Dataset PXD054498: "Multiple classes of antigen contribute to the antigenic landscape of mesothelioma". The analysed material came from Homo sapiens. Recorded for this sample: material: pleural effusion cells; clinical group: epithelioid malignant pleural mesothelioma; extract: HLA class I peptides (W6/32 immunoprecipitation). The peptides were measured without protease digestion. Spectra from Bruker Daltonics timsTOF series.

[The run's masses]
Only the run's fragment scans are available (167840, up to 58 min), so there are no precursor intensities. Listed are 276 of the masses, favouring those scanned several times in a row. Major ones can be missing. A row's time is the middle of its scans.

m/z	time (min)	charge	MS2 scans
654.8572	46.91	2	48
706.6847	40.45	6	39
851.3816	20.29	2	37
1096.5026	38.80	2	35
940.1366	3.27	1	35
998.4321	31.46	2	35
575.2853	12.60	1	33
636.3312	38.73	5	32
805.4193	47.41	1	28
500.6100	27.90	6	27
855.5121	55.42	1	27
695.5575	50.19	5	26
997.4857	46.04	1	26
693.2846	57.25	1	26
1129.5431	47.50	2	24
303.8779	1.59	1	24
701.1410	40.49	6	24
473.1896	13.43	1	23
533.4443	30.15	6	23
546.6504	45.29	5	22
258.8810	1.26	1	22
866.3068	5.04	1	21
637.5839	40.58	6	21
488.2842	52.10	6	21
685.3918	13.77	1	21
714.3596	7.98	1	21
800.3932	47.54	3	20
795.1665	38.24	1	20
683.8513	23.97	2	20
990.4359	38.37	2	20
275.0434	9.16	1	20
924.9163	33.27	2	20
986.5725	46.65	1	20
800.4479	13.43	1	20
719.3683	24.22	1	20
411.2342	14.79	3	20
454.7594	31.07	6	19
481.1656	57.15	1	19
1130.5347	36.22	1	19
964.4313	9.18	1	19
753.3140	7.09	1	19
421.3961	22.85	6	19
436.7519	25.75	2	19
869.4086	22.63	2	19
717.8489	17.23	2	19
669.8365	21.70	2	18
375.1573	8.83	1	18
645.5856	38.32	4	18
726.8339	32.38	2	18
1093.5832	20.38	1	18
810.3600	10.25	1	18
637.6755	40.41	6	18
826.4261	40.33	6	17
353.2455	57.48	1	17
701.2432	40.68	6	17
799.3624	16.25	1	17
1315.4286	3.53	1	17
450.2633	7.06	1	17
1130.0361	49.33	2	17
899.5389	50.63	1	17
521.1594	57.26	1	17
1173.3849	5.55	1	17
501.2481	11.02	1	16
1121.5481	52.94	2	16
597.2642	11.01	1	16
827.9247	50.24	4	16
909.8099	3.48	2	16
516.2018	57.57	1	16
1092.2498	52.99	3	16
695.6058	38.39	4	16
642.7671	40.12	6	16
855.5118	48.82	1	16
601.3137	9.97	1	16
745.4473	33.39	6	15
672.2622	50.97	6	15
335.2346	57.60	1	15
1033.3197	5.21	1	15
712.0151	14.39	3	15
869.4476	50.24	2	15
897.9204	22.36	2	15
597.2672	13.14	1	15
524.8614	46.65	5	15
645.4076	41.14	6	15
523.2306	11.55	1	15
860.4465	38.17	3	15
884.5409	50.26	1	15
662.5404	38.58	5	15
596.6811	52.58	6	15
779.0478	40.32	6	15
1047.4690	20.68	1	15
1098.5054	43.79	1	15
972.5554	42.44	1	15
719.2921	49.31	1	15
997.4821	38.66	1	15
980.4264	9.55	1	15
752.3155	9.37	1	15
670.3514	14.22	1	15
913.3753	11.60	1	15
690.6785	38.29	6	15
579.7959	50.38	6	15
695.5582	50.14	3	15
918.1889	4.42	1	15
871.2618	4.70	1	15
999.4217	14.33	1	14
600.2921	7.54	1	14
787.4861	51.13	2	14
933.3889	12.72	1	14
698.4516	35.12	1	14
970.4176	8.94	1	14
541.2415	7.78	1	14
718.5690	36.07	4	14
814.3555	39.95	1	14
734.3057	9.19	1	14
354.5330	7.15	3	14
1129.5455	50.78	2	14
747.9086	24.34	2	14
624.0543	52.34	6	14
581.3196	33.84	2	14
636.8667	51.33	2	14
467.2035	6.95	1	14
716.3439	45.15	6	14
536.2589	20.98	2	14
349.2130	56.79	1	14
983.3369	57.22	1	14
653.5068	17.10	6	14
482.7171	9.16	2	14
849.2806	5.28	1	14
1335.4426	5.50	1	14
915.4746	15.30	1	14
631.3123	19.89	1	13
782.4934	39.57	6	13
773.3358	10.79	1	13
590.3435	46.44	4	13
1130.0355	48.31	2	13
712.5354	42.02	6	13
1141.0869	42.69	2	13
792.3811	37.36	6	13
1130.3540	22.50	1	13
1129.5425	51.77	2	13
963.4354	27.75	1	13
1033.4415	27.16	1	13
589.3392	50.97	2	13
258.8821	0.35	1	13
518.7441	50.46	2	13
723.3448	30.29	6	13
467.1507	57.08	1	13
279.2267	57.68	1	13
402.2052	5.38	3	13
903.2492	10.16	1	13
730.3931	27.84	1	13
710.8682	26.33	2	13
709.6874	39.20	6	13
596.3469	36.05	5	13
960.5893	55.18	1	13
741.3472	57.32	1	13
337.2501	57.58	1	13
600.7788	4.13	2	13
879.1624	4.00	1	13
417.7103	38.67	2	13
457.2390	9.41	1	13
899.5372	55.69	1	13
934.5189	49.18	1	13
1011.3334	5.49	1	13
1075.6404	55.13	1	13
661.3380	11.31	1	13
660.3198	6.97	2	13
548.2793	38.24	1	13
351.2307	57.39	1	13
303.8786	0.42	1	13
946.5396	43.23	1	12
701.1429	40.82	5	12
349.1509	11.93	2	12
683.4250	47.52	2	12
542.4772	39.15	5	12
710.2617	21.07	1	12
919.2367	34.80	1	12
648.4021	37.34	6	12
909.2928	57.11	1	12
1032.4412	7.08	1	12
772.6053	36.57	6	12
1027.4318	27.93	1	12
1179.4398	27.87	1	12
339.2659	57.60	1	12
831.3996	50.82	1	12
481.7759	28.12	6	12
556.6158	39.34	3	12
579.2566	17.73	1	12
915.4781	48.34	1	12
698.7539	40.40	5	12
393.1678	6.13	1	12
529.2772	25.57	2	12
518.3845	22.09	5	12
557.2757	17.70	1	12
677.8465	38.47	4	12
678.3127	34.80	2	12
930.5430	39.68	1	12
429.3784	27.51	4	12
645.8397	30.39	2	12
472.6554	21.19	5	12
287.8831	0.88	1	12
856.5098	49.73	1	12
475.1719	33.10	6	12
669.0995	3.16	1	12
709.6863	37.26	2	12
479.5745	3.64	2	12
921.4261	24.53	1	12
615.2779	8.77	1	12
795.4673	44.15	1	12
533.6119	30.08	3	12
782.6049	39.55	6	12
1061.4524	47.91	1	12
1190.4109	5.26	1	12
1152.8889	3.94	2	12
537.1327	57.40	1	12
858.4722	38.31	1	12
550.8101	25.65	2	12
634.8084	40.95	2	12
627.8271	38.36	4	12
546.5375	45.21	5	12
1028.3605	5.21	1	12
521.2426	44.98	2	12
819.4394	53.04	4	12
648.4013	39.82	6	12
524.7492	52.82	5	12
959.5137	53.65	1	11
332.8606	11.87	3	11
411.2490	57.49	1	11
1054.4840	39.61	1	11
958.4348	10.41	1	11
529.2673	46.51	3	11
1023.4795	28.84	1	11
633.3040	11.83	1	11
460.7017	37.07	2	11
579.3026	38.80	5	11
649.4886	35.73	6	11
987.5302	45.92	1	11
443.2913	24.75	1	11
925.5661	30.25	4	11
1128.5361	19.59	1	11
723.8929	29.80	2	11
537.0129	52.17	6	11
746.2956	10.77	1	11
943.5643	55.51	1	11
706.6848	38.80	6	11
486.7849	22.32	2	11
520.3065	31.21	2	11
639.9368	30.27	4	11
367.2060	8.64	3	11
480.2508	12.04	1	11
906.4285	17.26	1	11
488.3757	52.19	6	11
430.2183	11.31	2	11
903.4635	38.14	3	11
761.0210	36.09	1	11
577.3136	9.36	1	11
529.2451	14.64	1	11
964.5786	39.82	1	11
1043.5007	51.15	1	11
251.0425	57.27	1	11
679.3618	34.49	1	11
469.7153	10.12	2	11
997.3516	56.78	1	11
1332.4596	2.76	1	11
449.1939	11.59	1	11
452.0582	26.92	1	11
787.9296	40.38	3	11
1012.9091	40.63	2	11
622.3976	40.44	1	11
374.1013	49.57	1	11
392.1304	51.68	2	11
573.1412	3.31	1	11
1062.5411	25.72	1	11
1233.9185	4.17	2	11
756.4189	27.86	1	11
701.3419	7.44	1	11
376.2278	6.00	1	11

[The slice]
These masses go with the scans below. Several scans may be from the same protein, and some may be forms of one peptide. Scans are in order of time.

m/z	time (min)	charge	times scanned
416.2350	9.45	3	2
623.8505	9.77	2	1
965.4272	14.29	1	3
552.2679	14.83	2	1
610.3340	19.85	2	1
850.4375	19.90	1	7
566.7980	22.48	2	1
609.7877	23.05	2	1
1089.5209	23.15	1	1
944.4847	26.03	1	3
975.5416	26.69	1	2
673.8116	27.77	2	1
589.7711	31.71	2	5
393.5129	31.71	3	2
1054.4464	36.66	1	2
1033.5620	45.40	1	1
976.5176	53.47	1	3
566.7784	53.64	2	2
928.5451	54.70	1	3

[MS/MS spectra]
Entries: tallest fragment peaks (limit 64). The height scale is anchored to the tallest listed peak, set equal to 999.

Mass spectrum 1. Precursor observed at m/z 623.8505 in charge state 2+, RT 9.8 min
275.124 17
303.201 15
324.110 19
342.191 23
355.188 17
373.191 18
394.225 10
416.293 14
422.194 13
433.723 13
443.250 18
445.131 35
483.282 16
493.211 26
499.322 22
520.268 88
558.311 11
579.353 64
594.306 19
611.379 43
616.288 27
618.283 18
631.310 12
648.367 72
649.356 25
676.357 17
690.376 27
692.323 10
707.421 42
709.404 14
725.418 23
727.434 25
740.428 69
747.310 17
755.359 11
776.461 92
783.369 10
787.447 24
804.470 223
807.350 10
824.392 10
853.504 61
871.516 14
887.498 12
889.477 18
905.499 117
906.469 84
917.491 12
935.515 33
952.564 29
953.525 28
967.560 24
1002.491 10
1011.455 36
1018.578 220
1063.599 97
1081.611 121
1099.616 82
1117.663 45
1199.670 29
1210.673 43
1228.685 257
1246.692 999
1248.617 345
Interpretation: EVIEKKPEKF
Certainty: confident
Close rivals: none close
Matched peaks:
m/z 342.191: b(3)
m/z 483.282: internal-EKKP
m/z 499.322: internal-IEKK
m/z 520.268: y(4)
m/z 648.367: y(5)
m/z 709.404: b(6)-H2O
m/z 727.434: b(6)
m/z 776.461: y(6)
m/z 887.498: y(7)-H2O
m/z 905.499: y(7)
m/z 935.515: b(8)-H2O
m/z 953.525: b(8)
m/z 1018.578: y(8)
m/z 1063.599: b(9)-H2O
m/z 1081.611: b(9)
m/z 1099.616: y(9)-H2O
m/z 1117.663: y(9)
m/z 1246.692: p

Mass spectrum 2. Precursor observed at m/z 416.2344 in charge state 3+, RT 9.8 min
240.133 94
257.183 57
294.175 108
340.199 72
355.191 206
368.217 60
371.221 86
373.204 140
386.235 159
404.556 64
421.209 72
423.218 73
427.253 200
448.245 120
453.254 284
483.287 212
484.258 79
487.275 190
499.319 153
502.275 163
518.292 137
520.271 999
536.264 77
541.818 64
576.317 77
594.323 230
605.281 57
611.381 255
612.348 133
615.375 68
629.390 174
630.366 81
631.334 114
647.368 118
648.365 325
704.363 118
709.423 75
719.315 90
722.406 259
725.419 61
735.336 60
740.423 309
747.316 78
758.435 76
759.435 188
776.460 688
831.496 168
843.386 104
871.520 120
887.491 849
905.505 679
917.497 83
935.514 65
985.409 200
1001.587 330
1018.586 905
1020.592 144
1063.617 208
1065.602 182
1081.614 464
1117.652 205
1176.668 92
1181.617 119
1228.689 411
Same neutral mass as scan 1, at another charge and at about the same time. Recurring here: scan 1's b(9), y(4), y(5), y(6), y(7), y(8) and y(9).
Interpretation: EVIEKKPEKF
Certainty: confident
Close rivals: none close
Matched peaks:
m/z 294.175: y(2)
m/z 340.199: y(8)(3+)
m/z 355.191: internal-KPE
m/z 371.221: internal-IEK
m/z 386.235: internal-EKK
m/z 423.218: y(3)
m/z 453.254: y(7)(2+)
m/z 483.287: internal-EKKP
m/z 499.319: internal-IEKK
m/z 520.271: y(4)
m/z 631.334: y(5)-NH3
m/z 648.365: y(5)
m/z 709.423: b(6)-H2O
m/z 759.435: y(6)-NH3
m/z 776.460: y(6)
m/z 887.491: y(7)-H2O
m/z 905.505: y(7)
m/z 935.514: b(8)-H2O
m/z 1018.586: y(8)
m/z 1081.614: b(9)
m/z 1117.652: y(9)

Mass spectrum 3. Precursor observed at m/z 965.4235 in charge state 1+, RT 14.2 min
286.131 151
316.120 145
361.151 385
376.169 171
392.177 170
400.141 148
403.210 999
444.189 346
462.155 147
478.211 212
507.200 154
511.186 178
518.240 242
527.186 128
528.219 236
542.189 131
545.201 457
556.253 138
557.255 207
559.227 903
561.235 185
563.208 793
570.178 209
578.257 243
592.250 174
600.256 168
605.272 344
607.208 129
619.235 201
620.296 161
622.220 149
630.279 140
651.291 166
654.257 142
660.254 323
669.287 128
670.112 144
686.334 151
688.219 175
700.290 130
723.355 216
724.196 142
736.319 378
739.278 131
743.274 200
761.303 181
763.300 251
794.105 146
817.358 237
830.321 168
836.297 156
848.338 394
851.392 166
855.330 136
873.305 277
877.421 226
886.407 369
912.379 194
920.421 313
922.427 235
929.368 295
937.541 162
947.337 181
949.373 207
Interpretation: TQMSDPTSV
Certainty: confident
Close rivals: none close
Matched peaks:
m/z 361.151: b(3)
m/z 403.210: y(4)
m/z 462.155: internal-QMSD
m/z 518.240: y(5)
m/z 545.201: b(5)-H2O
m/z 563.208: b(5)
m/z 605.272: y(6)
m/z 660.254: b(6)
m/z 736.319: y(7)
m/z 761.303: b(7)
m/z 830.321: b(8)-H2O
m/z 848.338: b(8)

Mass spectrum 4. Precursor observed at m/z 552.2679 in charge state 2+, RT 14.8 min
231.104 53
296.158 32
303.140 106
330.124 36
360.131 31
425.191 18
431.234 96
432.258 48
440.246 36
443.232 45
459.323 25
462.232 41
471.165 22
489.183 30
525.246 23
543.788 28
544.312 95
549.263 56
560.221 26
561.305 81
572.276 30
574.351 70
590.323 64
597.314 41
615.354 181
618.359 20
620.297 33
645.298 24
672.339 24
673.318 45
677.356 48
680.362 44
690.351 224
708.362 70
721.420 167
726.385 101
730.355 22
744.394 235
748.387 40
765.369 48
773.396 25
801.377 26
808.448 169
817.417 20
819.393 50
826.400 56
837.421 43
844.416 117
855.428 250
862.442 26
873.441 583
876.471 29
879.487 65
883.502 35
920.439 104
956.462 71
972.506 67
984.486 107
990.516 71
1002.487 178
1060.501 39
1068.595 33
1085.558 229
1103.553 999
Interpretation: TEEEALKHF
Certainty: confident
Close rivals: none close
Matched peaks:
m/z 231.104: b(2)
m/z 303.140: y(2)
m/z 330.124: internal-EEA
m/z 360.131: b(3)
m/z 431.234: y(3)
m/z 471.165: b(4)-H2O
m/z 489.183: b(4)
m/z 544.312: y(4)
m/z 560.221: b(5)
m/z 615.354: y(5)
m/z 645.298: a(6)
m/z 673.318: b(6)
m/z 726.385: y(6)-H2O
m/z 744.394: y(6)
m/z 773.396: a(7)
m/z 801.377: b(7)
m/z 855.428: y(7)-H2O
m/z 873.441: y(7)
m/z 920.439: b(8)-H2O
m/z 984.486: y(8)-H2O
m/z 1002.487: y(8)

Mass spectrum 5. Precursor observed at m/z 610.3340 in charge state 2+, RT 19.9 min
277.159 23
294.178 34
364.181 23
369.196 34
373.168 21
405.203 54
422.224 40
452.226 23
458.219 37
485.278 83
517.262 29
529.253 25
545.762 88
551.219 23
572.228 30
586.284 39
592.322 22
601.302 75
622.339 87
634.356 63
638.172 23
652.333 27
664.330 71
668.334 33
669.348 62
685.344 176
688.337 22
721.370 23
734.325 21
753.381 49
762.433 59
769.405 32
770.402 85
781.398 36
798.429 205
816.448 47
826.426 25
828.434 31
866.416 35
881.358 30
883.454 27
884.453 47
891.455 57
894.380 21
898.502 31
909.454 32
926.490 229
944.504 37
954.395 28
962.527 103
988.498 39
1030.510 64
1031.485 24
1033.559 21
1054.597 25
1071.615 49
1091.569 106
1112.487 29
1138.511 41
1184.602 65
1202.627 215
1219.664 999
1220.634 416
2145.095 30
Interpretation: KEAEQVLQKF
Certainty: confident
Close rivals: none close
Matched peaks:
m/z 277.159: y(2)-NH3
m/z 294.178: y(2)
m/z 405.203: y(3)-NH3
m/z 422.224: y(3)
m/z 458.219: b(4)
m/z 586.284: b(5)
m/z 668.334: b(6)-NH3
m/z 685.344: b(6)
m/z 762.433: y(6)
m/z 781.398: b(7)-NH3
m/z 798.429: b(7)
m/z 898.502: a(8)
m/z 909.454: b(8)-NH3
m/z 926.490: b(8)
m/z 944.504: y(8)-H2O
m/z 962.527: y(8)
m/z 1054.597: b(9)
m/z 1091.569: y(9)
m/z 1219.664: p

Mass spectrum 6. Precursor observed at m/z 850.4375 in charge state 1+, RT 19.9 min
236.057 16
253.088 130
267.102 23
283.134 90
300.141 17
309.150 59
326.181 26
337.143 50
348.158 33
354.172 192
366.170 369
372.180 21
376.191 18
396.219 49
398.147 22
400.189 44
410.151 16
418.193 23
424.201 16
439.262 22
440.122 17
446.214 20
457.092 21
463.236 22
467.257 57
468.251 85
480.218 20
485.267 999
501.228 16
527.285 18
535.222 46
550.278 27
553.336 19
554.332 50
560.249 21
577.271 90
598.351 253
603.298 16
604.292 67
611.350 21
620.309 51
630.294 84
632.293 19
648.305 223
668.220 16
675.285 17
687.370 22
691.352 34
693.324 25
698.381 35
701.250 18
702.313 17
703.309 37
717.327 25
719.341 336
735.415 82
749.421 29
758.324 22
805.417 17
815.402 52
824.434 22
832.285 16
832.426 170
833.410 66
Interpretation: DHLPNAAL
Certainty: confident
Close rivals: none close
Matched peaks:
m/z 253.088: b(2)
m/z 283.134: internal-PNA
m/z 354.172: internal-PNAA
m/z 366.170: b(3)
m/z 396.219: internal-LPNA
m/z 463.236: b(4)
m/z 468.251: y(5)-NH3
m/z 485.267: y(5)
m/z 560.249: b(5)-NH3
m/z 577.271: b(5)
m/z 598.351: y(6)
m/z 620.309: a(6)
m/z 630.294: b(6)-H2O
m/z 648.305: b(6)
m/z 691.352: a(7)
m/z 702.313: b(7)-NH3
m/z 719.341: b(7)
m/z 735.415: y(7)
m/z 832.426: p-H2O
m/z 833.410: p-NH3

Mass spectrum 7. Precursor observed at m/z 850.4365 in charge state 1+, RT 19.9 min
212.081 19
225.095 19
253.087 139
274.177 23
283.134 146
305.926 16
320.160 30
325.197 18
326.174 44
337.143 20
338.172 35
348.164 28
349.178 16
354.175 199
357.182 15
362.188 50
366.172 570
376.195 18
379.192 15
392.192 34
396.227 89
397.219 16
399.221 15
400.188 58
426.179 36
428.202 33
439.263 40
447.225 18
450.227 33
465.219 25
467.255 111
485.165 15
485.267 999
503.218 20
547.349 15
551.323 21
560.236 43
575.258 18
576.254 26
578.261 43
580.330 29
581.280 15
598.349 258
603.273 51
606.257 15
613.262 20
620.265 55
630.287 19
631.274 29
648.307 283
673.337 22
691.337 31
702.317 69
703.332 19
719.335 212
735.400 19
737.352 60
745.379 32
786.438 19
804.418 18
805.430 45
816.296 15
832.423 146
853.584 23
The same precursor as scan 6 and at about the same time. Recurring here: scan 6's b(2), b(3), b(6), b(7), y(5), y(6) and y(7).
Interpretation: DHLPNAAL
Certainty: confident
Close rivals: none close
Matched peaks:
m/z 225.095: a(2)
m/z 253.087: b(2)
m/z 274.177: y(3)
m/z 283.134: internal-PNA
m/z 338.172: a(3)
m/z 354.175: internal-PNAA
m/z 366.172: b(3)
m/z 485.267: y(5)
m/z 560.236: b(5)-NH3
m/z 598.349: y(6)
m/z 630.287: b(6)-H2O
m/z 631.274: b(6)-NH3
m/z 648.307: b(6)
m/z 691.337: a(7)
m/z 702.317: b(7)-NH3
m/z 703.332: b(7)-NH3+i
m/z 719.335: b(7)
m/z 735.400: y(7)
m/z 832.423: p-H2O

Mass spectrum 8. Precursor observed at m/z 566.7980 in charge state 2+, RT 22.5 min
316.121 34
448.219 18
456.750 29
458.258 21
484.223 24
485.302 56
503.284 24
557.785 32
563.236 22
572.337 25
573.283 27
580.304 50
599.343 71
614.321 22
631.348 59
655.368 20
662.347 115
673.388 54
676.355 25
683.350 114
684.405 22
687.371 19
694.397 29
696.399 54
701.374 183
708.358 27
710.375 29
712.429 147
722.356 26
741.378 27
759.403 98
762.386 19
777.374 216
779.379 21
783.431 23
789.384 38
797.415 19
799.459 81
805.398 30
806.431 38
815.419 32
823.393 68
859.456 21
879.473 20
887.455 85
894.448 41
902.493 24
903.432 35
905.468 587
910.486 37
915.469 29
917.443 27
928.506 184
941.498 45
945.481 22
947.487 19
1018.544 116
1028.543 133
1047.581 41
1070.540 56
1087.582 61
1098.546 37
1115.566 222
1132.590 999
Interpretation: NIKDKISEW
Certainty: confident
Close rivals: none close
Matched peaks:
m/z 316.121: y(2)-H2O
m/z 458.258: internal-KISE
m/z 485.302: internal-IKDK
m/z 557.785: p-H2O(2+)
m/z 599.343: b(5)
m/z 662.347: y(5)
m/z 712.429: b(6)
m/z 777.374: y(6)
m/z 799.459: b(7)
m/z 887.455: y(7)-H2O
m/z 905.468: y(7)
m/z 910.486: b(8)-H2O
m/z 928.506: b(8)
m/z 1018.544: y(8)
m/z 1132.590: p

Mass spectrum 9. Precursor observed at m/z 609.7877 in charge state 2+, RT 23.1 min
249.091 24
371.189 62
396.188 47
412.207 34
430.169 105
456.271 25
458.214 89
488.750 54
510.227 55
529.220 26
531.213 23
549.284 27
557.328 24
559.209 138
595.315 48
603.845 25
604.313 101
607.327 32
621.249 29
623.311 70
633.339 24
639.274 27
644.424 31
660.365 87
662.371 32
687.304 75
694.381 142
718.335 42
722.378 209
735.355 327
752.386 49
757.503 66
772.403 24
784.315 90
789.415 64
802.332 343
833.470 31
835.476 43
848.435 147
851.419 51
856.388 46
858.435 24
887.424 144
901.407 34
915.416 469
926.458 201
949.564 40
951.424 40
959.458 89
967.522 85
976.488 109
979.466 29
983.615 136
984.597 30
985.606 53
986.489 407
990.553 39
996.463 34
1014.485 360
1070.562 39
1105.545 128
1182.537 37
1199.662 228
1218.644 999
Interpretation: YEHEKDLVW
Certainty: confident
Close rivals: none close
Matched peaks:
m/z 430.169: b(3)
m/z 458.214: b(7)(2+)
m/z 510.227: internal-HEKD
m/z 531.213: a(4)
m/z 559.209: b(4)
m/z 660.365: y(5)
m/z 687.304: b(5)
m/z 784.315: b(6)-H2O
m/z 789.415: y(6)
m/z 802.332: b(6)
m/z 887.424: a(7)
m/z 915.416: b(7)
m/z 926.458: y(7)
m/z 986.489: a(8)
m/z 996.463: b(8)-H2O
m/z 1014.485: b(8)

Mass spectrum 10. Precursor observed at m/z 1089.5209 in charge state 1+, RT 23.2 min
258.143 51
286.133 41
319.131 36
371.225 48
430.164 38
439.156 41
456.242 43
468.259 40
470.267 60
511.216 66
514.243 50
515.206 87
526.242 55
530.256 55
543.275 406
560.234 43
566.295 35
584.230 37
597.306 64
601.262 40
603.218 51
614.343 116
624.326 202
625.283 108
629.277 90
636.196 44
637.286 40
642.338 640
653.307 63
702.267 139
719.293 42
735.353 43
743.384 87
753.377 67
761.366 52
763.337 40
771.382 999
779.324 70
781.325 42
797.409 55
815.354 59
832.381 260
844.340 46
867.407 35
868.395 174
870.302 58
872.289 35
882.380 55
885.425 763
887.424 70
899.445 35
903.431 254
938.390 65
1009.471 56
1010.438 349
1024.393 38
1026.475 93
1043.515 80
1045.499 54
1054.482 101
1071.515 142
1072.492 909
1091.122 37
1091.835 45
Interpretation: KEIGDVENW
Certainty: confident
Close rivals: none close
Matched peaks:
m/z 258.143: b(2)
m/z 286.133: internal-IGD
m/z 371.225: b(3)
m/z 430.164: y(3)-H2O
m/z 526.242: b(5)-NH3
m/z 543.275: b(5)
m/z 614.343: a(6)
m/z 624.326: b(6)-H2O
m/z 642.338: b(6)
m/z 702.267: y(6)-NH3
m/z 719.293: y(6)
m/z 743.384: a(7)
m/z 753.377: b(7)-H2O
m/z 771.382: b(7)
m/z 815.354: y(7)-NH3
m/z 832.381: y(7)
m/z 867.407: b(8)-H2O
m/z 868.395: b(8)-NH3
m/z 885.425: b(8)
m/z 1071.515: p-H2O
m/z 1072.492: p-NH3

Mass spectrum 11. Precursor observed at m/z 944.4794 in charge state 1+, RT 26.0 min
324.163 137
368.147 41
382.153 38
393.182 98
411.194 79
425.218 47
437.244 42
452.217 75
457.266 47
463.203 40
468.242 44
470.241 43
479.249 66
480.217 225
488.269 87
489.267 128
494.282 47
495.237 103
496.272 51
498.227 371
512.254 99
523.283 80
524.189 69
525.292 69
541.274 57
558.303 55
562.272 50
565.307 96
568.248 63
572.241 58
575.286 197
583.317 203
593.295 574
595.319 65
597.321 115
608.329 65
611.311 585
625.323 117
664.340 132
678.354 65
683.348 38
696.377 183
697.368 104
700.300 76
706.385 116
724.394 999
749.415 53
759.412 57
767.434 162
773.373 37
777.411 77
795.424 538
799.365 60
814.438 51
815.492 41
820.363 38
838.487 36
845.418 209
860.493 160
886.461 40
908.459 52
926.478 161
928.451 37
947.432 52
Interpretation: VHSSSILAM
Certainty: confident
Close rivals: none close
Matched peaks:
m/z 324.163: b(3)
m/z 393.182: b(4)-H2O
m/z 411.194: b(4)
m/z 480.217: b(5)-H2O
m/z 498.227: b(5)
m/z 583.317: a(6)
m/z 593.295: b(6)-H2O
m/z 611.311: b(6)
m/z 706.385: b(7)-H2O
m/z 724.394: b(7)
m/z 767.434: a(8)
m/z 777.411: b(8)-H2O
m/z 795.424: b(8)
m/z 845.418: y(8)
m/z 926.478: p-H2O

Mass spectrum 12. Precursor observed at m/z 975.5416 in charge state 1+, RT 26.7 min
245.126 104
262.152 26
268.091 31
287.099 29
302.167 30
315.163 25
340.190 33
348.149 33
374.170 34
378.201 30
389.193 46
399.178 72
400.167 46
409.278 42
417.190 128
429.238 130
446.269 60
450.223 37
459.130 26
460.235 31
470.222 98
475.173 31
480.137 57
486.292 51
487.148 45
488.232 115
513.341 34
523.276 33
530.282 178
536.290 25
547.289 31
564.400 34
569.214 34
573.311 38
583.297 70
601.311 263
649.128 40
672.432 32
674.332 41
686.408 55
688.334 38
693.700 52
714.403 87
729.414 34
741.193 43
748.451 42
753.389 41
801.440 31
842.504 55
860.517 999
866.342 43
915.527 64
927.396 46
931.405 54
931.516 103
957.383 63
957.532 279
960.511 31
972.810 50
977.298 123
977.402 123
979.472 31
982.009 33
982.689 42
Interpretation: DSTLLAISR
Certainty: confident
Close rivals: none close
Matched peaks:
m/z 262.152: y(2)
m/z 302.167: internal-STL
m/z 399.178: b(4)-H2O
m/z 417.190: b(4)
m/z 429.238: y(4)-NH3
m/z 446.269: y(4)
m/z 530.282: b(5)
m/z 583.297: b(6)-H2O
m/z 601.311: b(6)
m/z 672.432: y(6)
m/z 686.408: a(7)
m/z 714.403: b(7)
m/z 801.440: b(8)
m/z 842.504: y(8)-H2O
m/z 860.517: y(8)
m/z 957.532: p-H2O

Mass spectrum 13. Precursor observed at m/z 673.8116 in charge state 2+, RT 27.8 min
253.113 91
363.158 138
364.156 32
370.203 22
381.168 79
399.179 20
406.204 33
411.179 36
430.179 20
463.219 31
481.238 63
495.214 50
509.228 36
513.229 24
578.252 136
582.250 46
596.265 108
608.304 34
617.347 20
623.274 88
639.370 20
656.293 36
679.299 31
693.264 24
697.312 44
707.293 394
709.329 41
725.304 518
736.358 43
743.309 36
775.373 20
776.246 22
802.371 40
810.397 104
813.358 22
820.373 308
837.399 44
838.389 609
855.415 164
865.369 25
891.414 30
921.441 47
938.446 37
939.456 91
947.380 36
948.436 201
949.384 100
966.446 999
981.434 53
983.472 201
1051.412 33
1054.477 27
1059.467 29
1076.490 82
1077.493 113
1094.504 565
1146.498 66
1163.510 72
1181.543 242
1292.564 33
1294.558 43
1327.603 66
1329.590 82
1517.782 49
Interpretation: ETIHDELQQSF
Certainty: confident
Close rivals: none close
Matched peaks:
m/z 253.113: y(2)
m/z 363.158: b(6)(2+)
m/z 370.203: internal-LQQ
m/z 381.168: y(3)
m/z 463.219: b(4)-H2O
m/z 481.238: b(4)
m/z 495.214: internal-IHDE
m/z 509.228: y(4)
m/z 578.252: b(5)-H2O
m/z 596.265: b(5)
m/z 697.312: a(6)
m/z 707.293: b(6)-H2O
m/z 725.304: b(6)
m/z 810.397: a(7)
m/z 820.373: b(7)-H2O
m/z 838.389: b(7)
m/z 938.446: a(8)
m/z 948.436: b(8)-H2O
m/z 966.446: b(8)
m/z 1076.490: b(9)-H2O
m/z 1077.493: b(9)-NH3
m/z 1094.504: b(9)
m/z 1163.510: b(10)-H2O
m/z 1181.543: b(10)

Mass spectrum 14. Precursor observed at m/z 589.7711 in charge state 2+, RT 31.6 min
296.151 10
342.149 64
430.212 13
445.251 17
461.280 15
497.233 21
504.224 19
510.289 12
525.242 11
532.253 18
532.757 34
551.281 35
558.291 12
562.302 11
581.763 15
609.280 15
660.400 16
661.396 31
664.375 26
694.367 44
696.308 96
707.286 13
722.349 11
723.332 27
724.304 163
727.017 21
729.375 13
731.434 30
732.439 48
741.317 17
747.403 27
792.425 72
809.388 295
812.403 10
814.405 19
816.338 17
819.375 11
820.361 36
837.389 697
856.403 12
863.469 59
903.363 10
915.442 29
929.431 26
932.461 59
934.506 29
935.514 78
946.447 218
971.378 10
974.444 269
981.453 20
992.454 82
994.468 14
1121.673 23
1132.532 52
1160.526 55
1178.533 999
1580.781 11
Interpretation: DMTRGYLHW
Certainty: confident
Close rivals: none close
Matched peaks:
m/z 342.149: y(2)
m/z 504.224: b(4)
m/z 532.253: y(8)(2+)
m/z 696.308: a(6)
m/z 707.286: b(6)-NH3
m/z 724.304: b(6)
m/z 809.388: a(7)
m/z 814.405: y(6)-NH3
m/z 819.375: b(7)-H2O
m/z 820.361: b(7)-NH3
m/z 837.389: b(7)
m/z 915.442: y(7)-NH3
m/z 932.461: y(7)
m/z 946.447: a(8)
m/z 974.444: b(8)
m/z 1178.533: p

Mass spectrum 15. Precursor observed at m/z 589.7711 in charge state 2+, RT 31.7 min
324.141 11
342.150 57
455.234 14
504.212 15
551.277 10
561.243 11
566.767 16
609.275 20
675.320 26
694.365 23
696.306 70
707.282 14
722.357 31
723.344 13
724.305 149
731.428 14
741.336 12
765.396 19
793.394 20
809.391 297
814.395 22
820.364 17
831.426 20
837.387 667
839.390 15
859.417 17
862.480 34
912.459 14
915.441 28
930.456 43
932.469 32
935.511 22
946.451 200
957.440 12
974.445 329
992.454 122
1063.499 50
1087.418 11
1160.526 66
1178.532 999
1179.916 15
Same precursor as scan 14 and at about the same time. Recurring here: that scan's b(4), b(6), b(7), b(8), y(2) and y(7).
Interpretation: DMTRGYLHW
Certainty: confident
Close rivals: none close
Matched peaks:
m/z 324.141: y(2)-H2O
m/z 342.150: y(2)
m/z 455.234: y(3)
m/z 504.212: b(4)
m/z 561.243: b(5)
m/z 675.320: y(5)
m/z 696.306: a(6)
m/z 707.282: b(6)-NH3
m/z 724.305: b(6)
m/z 809.391: a(7)
m/z 814.395: y(6)-NH3
m/z 820.364: b(7)-NH3
m/z 831.426: y(6)
m/z 837.387: b(7)
m/z 915.441: y(7)-NH3
m/z 932.469: y(7)
m/z 946.451: a(8)
m/z 974.445: b(8)
m/z 1063.499: y(8)
m/z 1178.532: p

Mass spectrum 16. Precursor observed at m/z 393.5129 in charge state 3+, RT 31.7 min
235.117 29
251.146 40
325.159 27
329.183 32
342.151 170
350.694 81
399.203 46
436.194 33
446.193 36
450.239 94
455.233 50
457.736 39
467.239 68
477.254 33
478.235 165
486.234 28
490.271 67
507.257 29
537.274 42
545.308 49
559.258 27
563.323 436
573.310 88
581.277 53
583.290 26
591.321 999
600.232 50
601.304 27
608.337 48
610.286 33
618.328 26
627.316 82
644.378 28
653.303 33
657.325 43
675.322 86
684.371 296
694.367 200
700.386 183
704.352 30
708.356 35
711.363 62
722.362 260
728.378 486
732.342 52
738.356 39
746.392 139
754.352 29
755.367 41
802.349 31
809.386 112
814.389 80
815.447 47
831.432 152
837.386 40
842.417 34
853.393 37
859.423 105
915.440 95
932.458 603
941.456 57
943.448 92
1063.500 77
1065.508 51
Same neutral mass as scan 14, in a different charge state and at about the same time. Recurring here: that scan's b(7), y(2) and y(7).
Interpretation: DMTRGYLHW
Certainty: confident
Close rivals: none close
Matched peaks:
m/z 342.151: y(2)
m/z 455.233: y(3)
m/z 457.736: y(7)-H2O(2+)
m/z 478.235: internal-TRGY
m/z 490.271: internal-RGYL
m/z 675.322: y(5)
m/z 809.386: a(7)
m/z 814.389: y(6)-NH3
m/z 831.432: y(6)
m/z 837.386: b(7)
m/z 915.440: y(7)-NH3
m/z 932.458: y(7)
m/z 1063.500: y(8)

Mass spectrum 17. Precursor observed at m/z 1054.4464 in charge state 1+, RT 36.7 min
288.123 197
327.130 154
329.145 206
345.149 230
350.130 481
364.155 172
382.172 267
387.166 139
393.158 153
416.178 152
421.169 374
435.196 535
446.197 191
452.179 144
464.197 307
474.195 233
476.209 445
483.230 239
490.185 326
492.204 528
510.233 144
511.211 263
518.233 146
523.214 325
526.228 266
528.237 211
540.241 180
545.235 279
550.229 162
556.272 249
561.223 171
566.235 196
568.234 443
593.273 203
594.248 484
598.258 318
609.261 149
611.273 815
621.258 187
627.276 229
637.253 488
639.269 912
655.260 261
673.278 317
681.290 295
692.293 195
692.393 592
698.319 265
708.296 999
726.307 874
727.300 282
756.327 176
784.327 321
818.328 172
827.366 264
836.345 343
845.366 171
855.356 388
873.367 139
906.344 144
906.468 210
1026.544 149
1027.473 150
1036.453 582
Interpretation: FAYEGASFY
Certainty: confident
Close rivals: none close
Matched peaks:
m/z 329.145: y(2)
m/z 350.130: internal-YEG
m/z 382.172: b(3)
m/z 416.178: y(3)
m/z 421.169: internal-AYEG
m/z 511.211: b(4)
m/z 526.228: y(5)-H2O
m/z 540.241: a(5)
m/z 550.229: b(5)-H2O
m/z 568.234: b(5)
m/z 611.273: a(6)
m/z 621.258: b(6)-H2O
m/z 639.269: b(6)
m/z 655.260: y(6)-H2O
m/z 673.278: y(6)
m/z 708.296: b(7)-H2O
m/z 726.307: b(7)
m/z 727.300: b(7)+i
m/z 818.328: y(7)-H2O
m/z 836.345: y(7)
m/z 845.366: a(8)
m/z 855.356: b(8)-H2O
m/z 873.367: b(8)

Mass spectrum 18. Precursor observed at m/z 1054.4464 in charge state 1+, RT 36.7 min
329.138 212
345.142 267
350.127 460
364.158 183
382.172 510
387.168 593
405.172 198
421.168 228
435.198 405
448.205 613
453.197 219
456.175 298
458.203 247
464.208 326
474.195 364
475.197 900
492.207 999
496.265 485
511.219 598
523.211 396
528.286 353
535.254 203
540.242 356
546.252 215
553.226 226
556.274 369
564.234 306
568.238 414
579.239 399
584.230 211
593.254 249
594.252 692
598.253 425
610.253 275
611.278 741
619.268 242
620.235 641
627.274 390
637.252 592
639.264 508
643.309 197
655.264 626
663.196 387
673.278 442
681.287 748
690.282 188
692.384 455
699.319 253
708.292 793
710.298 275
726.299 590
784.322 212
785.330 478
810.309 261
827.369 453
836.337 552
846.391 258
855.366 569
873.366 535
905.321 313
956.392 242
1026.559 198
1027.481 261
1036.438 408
The same precursor as scan 17 and at about the same time. Recurring here: that scan's b(4), b(5), b(6), b(7), b(8), y(2), y(6) and y(7).
Interpretation: FAYEGASFY
Certainty: confident
Close rivals: none close
Matched peaks:
m/z 329.138: y(2)
m/z 345.142: internal-EGAS
m/z 350.127: internal-YEG
m/z 382.172: b(3)
m/z 421.168: internal-AYEG
m/z 511.219: b(4)
m/z 540.242: a(5)
m/z 568.238: b(5)
m/z 611.278: a(6)
m/z 639.264: b(6)
m/z 655.264: y(6)-H2O
m/z 673.278: y(6)
m/z 708.292: b(7)-H2O
m/z 726.299: b(7)
m/z 836.337: y(7)
m/z 855.366: b(8)-H2O
m/z 873.366: b(8)
m/z 1036.438: p-H2O

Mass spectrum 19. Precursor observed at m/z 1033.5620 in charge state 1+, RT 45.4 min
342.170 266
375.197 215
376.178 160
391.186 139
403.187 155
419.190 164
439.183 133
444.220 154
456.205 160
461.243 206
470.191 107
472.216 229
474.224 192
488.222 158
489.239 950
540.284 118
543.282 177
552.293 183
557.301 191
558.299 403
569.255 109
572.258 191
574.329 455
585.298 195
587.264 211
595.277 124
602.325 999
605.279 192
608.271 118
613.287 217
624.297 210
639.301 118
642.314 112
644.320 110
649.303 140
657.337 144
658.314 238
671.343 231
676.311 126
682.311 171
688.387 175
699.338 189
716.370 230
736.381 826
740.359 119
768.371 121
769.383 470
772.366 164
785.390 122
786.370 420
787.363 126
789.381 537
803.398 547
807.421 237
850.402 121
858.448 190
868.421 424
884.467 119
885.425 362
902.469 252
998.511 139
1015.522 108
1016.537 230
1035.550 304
Interpretation: FINNINSVL
Certainty: confident
Close rivals: none close
Matched peaks:
m/z 342.170: internal-INN
m/z 375.197: b(3)
m/z 461.243: a(4)
m/z 472.216: b(4)-NH3
m/z 489.239: b(4)
m/z 574.329: a(5)
m/z 585.298: b(5)-NH3
m/z 602.325: b(5)
m/z 699.338: b(6)-NH3
m/z 716.370: b(6)
m/z 785.390: b(7)-H2O
m/z 786.370: b(7)-NH3
m/z 787.363: b(7)-NH3+i
m/z 803.398: b(7)
m/z 884.467: b(8)-H2O
m/z 885.425: b(8)-NH3
m/z 902.469: b(8)
m/z 1016.537: p-NH3

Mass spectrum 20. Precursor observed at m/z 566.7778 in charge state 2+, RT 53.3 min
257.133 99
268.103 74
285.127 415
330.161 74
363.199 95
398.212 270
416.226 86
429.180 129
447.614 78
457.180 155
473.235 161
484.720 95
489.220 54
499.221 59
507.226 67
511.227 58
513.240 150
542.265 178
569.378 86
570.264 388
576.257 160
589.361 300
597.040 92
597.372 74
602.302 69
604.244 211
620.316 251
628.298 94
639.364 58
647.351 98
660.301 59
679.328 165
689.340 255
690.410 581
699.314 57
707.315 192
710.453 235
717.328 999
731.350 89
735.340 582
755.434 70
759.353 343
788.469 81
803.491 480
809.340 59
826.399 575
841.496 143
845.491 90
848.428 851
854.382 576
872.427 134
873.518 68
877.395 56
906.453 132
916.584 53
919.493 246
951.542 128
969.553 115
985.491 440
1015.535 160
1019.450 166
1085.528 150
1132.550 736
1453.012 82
Interpretation: FHIDFGHFL
Certainty: confident
Close rivals: none close
Matched peaks:
m/z 257.133: b(4)(2+)
m/z 285.127: b(2)
m/z 398.212: b(3)
m/z 416.226: y(3)
m/z 457.180: internal-DFGH
m/z 473.235: y(4)
m/z 489.220: internal-FGHF
m/z 513.240: b(4)
m/z 620.316: y(5)
m/z 660.301: b(5)
m/z 689.340: a(6)
m/z 699.314: b(6)-H2O
m/z 717.328: b(6)
m/z 735.340: y(6)
m/z 826.399: a(7)
m/z 848.428: y(7)
m/z 854.382: b(7)
m/z 985.491: y(8)
m/z 1132.550: p

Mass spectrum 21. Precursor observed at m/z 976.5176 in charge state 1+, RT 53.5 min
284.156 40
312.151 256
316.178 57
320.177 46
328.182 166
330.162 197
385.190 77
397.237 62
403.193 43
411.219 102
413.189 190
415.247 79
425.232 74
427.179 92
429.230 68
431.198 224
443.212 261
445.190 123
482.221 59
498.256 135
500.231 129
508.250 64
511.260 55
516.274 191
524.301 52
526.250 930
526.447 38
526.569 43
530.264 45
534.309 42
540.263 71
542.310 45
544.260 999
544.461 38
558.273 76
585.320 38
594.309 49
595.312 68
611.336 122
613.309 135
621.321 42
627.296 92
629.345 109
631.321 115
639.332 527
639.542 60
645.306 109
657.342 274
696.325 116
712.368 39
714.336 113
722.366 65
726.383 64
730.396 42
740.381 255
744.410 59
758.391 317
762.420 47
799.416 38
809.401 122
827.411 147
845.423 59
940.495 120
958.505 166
Interpretation: DVIDTLTSL
Certainty: confident
Close rivals: none close
Matched peaks:
m/z 312.151: internal-IDT-H2O
m/z 320.177: y(3)
m/z 328.182: b(3)
m/z 330.162: internal-IDT
m/z 415.247: y(4)-H2O
m/z 429.230: internal-VIDT
m/z 443.212: b(4)
m/z 526.250: b(5)-H2O
m/z 534.309: y(5)
m/z 544.260: b(5)
m/z 629.345: a(6)
m/z 631.321: y(6)-H2O
m/z 639.332: b(6)-H2O
m/z 657.342: b(6)
m/z 730.396: a(7)
m/z 740.381: b(7)-H2O
m/z 744.410: y(7)-H2O
m/z 758.391: b(7)
m/z 762.420: y(7)
m/z 827.411: b(8)-H2O
m/z 845.423: b(8)
m/z 958.505: p-H2O

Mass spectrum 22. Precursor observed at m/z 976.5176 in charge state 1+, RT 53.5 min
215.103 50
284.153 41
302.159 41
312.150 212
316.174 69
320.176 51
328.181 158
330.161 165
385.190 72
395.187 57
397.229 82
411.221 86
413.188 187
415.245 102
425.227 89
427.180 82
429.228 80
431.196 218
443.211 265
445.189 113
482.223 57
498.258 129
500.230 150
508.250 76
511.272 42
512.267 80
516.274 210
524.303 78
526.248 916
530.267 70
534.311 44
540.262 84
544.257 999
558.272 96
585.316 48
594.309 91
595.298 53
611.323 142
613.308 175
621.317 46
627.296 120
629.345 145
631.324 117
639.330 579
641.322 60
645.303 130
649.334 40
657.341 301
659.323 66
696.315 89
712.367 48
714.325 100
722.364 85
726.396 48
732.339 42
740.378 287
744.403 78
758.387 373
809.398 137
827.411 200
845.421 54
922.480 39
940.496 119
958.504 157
Same precursor as scan 21 and at about the same time. Shared peaks include scan 21's b(3), b(4), b(5), b(6), b(7), b(8), y(3) and y(5).
Interpretation: DVIDTLTSL
Certainty: confident
Close rivals: none close
Matched peaks:
m/z 215.103: b(2)
m/z 312.150: internal-IDT-H2O
m/z 320.176: y(3)
m/z 328.181: b(3)
m/z 330.161: internal-IDT
m/z 415.245: y(4)-H2O
m/z 429.228: internal-VIDT
m/z 443.211: b(4)
m/z 526.248: b(5)-H2O
m/z 534.311: y(5)
m/z 544.257: b(5)
m/z 629.345: a(6)
m/z 631.324: y(6)-H2O
m/z 639.330: b(6)-H2O
m/z 649.334: y(6)
m/z 657.341: b(6)
m/z 740.378: b(7)-H2O
m/z 744.403: y(7)-H2O
m/z 758.387: b(7)
m/z 827.411: b(8)-H2O
m/z 845.421: b(8)
m/z 958.504: p-H2O

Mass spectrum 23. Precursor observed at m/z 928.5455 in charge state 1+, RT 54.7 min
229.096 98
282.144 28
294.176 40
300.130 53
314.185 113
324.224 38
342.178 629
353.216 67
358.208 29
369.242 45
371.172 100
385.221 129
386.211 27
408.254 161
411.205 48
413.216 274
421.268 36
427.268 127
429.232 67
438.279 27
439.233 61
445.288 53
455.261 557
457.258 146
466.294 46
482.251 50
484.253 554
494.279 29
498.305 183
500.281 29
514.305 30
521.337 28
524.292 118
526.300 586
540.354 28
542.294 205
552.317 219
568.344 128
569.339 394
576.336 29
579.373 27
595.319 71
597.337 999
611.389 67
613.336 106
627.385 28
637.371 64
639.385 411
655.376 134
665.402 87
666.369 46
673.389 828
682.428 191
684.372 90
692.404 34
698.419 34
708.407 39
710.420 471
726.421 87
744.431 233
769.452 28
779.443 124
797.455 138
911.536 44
Interpretation: LAAPMILSL
Certainty: confident
Close rivals: none close
Matched peaks:
m/z 300.130: internal-APM
m/z 342.178: internal-PMI
m/z 353.216: b(4)
m/z 358.208: internal-MIL
m/z 371.172: internal-AAPM
m/z 413.216: internal-APMI
m/z 455.261: internal-PMIL
m/z 484.253: b(5)
m/z 542.294: internal-PMILS
m/z 569.339: a(6)
m/z 576.336: y(5)
m/z 597.337: b(6)
m/z 655.376: y(6)-H2O
m/z 673.389: y(6)
m/z 682.428: a(7)
m/z 692.404: b(7)-H2O
m/z 710.420: b(7)
m/z 726.421: y(7)-H2O
m/z 744.431: y(7)
m/z 769.452: a(8)
m/z 779.443: b(8)-H2O
m/z 797.455: b(8)

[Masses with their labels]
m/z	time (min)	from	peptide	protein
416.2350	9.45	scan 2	EVIEKKPEKF	LPIN2 (or a close relative)
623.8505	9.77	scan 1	EVIEKKPEKF	LPIN2 (or a close relative)
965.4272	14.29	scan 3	TQMSDPTSV	LPIN2
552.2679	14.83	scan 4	TEEEALKHF	PIK3CD
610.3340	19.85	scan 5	KEAEQVLQKF	NSMCE1
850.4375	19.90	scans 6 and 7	DHLPNAAL	LPIN2
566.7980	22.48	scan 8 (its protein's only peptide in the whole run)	NIKDKISEW	DENND2A (rests on one peptide)
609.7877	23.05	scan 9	YEHEKDLVW	PIK3CD
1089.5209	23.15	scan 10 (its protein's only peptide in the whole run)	KEIGDVENW	BLOC1S1 (rests on one peptide)
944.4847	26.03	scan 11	VHSSSILAM	PIK3CD
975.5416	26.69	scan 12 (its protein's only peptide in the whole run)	DSTLLAISR	FBXL12 (rests on one peptide)
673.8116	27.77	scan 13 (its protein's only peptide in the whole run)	ETIHDELQQSF	PRIM1 (rests on one peptide)
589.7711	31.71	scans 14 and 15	DMTRGYLHW	LPIN2 (or a close relative)
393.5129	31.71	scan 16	DMTRGYLHW	LPIN2 (or a close relative)
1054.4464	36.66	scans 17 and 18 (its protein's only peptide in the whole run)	FAYEGASFY	XCR1 (rests on one peptide)
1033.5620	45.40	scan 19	FINNINSVL	NSMCE1
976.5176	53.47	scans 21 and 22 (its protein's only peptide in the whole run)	DVIDTLTSL	RTL6 (rests on one peptide)
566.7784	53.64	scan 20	FHIDFGHFL	PIK3CD (or a close relative)
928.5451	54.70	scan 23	LAAPMILSL	LPIN2

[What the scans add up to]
- Scans 1, 2, 3, 6, 7, 14, 15, 16 and 23: 5 peptides of Phosphatidate phosphatase LPIN2 (LPIN2, Q92539). These scans cover residues 334-342, 362-369, 523-531, 742-750 and 777-786 of its 896 residues. 2 of the peptides could also come from a close relative.
- Scans 4, 9, 11 and 20: 4 peptides of Phosphatidylinositol 4,5-bisphosphate 3-kinase catalytic subunit delta isoform (PIK3CD, O00329). These scans cover residues 277-285, 524-532, 908-916 and 1007-1015 of its 1044 residues. 1 of the peptides could also come from a close relative.
- Scans 5 and 19: 2 peptides of Non-structural maintenance of chromosomes element 1 homolog (NSMCE1, Q8WV22). These scans cover residues 56-64 and 144-153 of its 266 residues.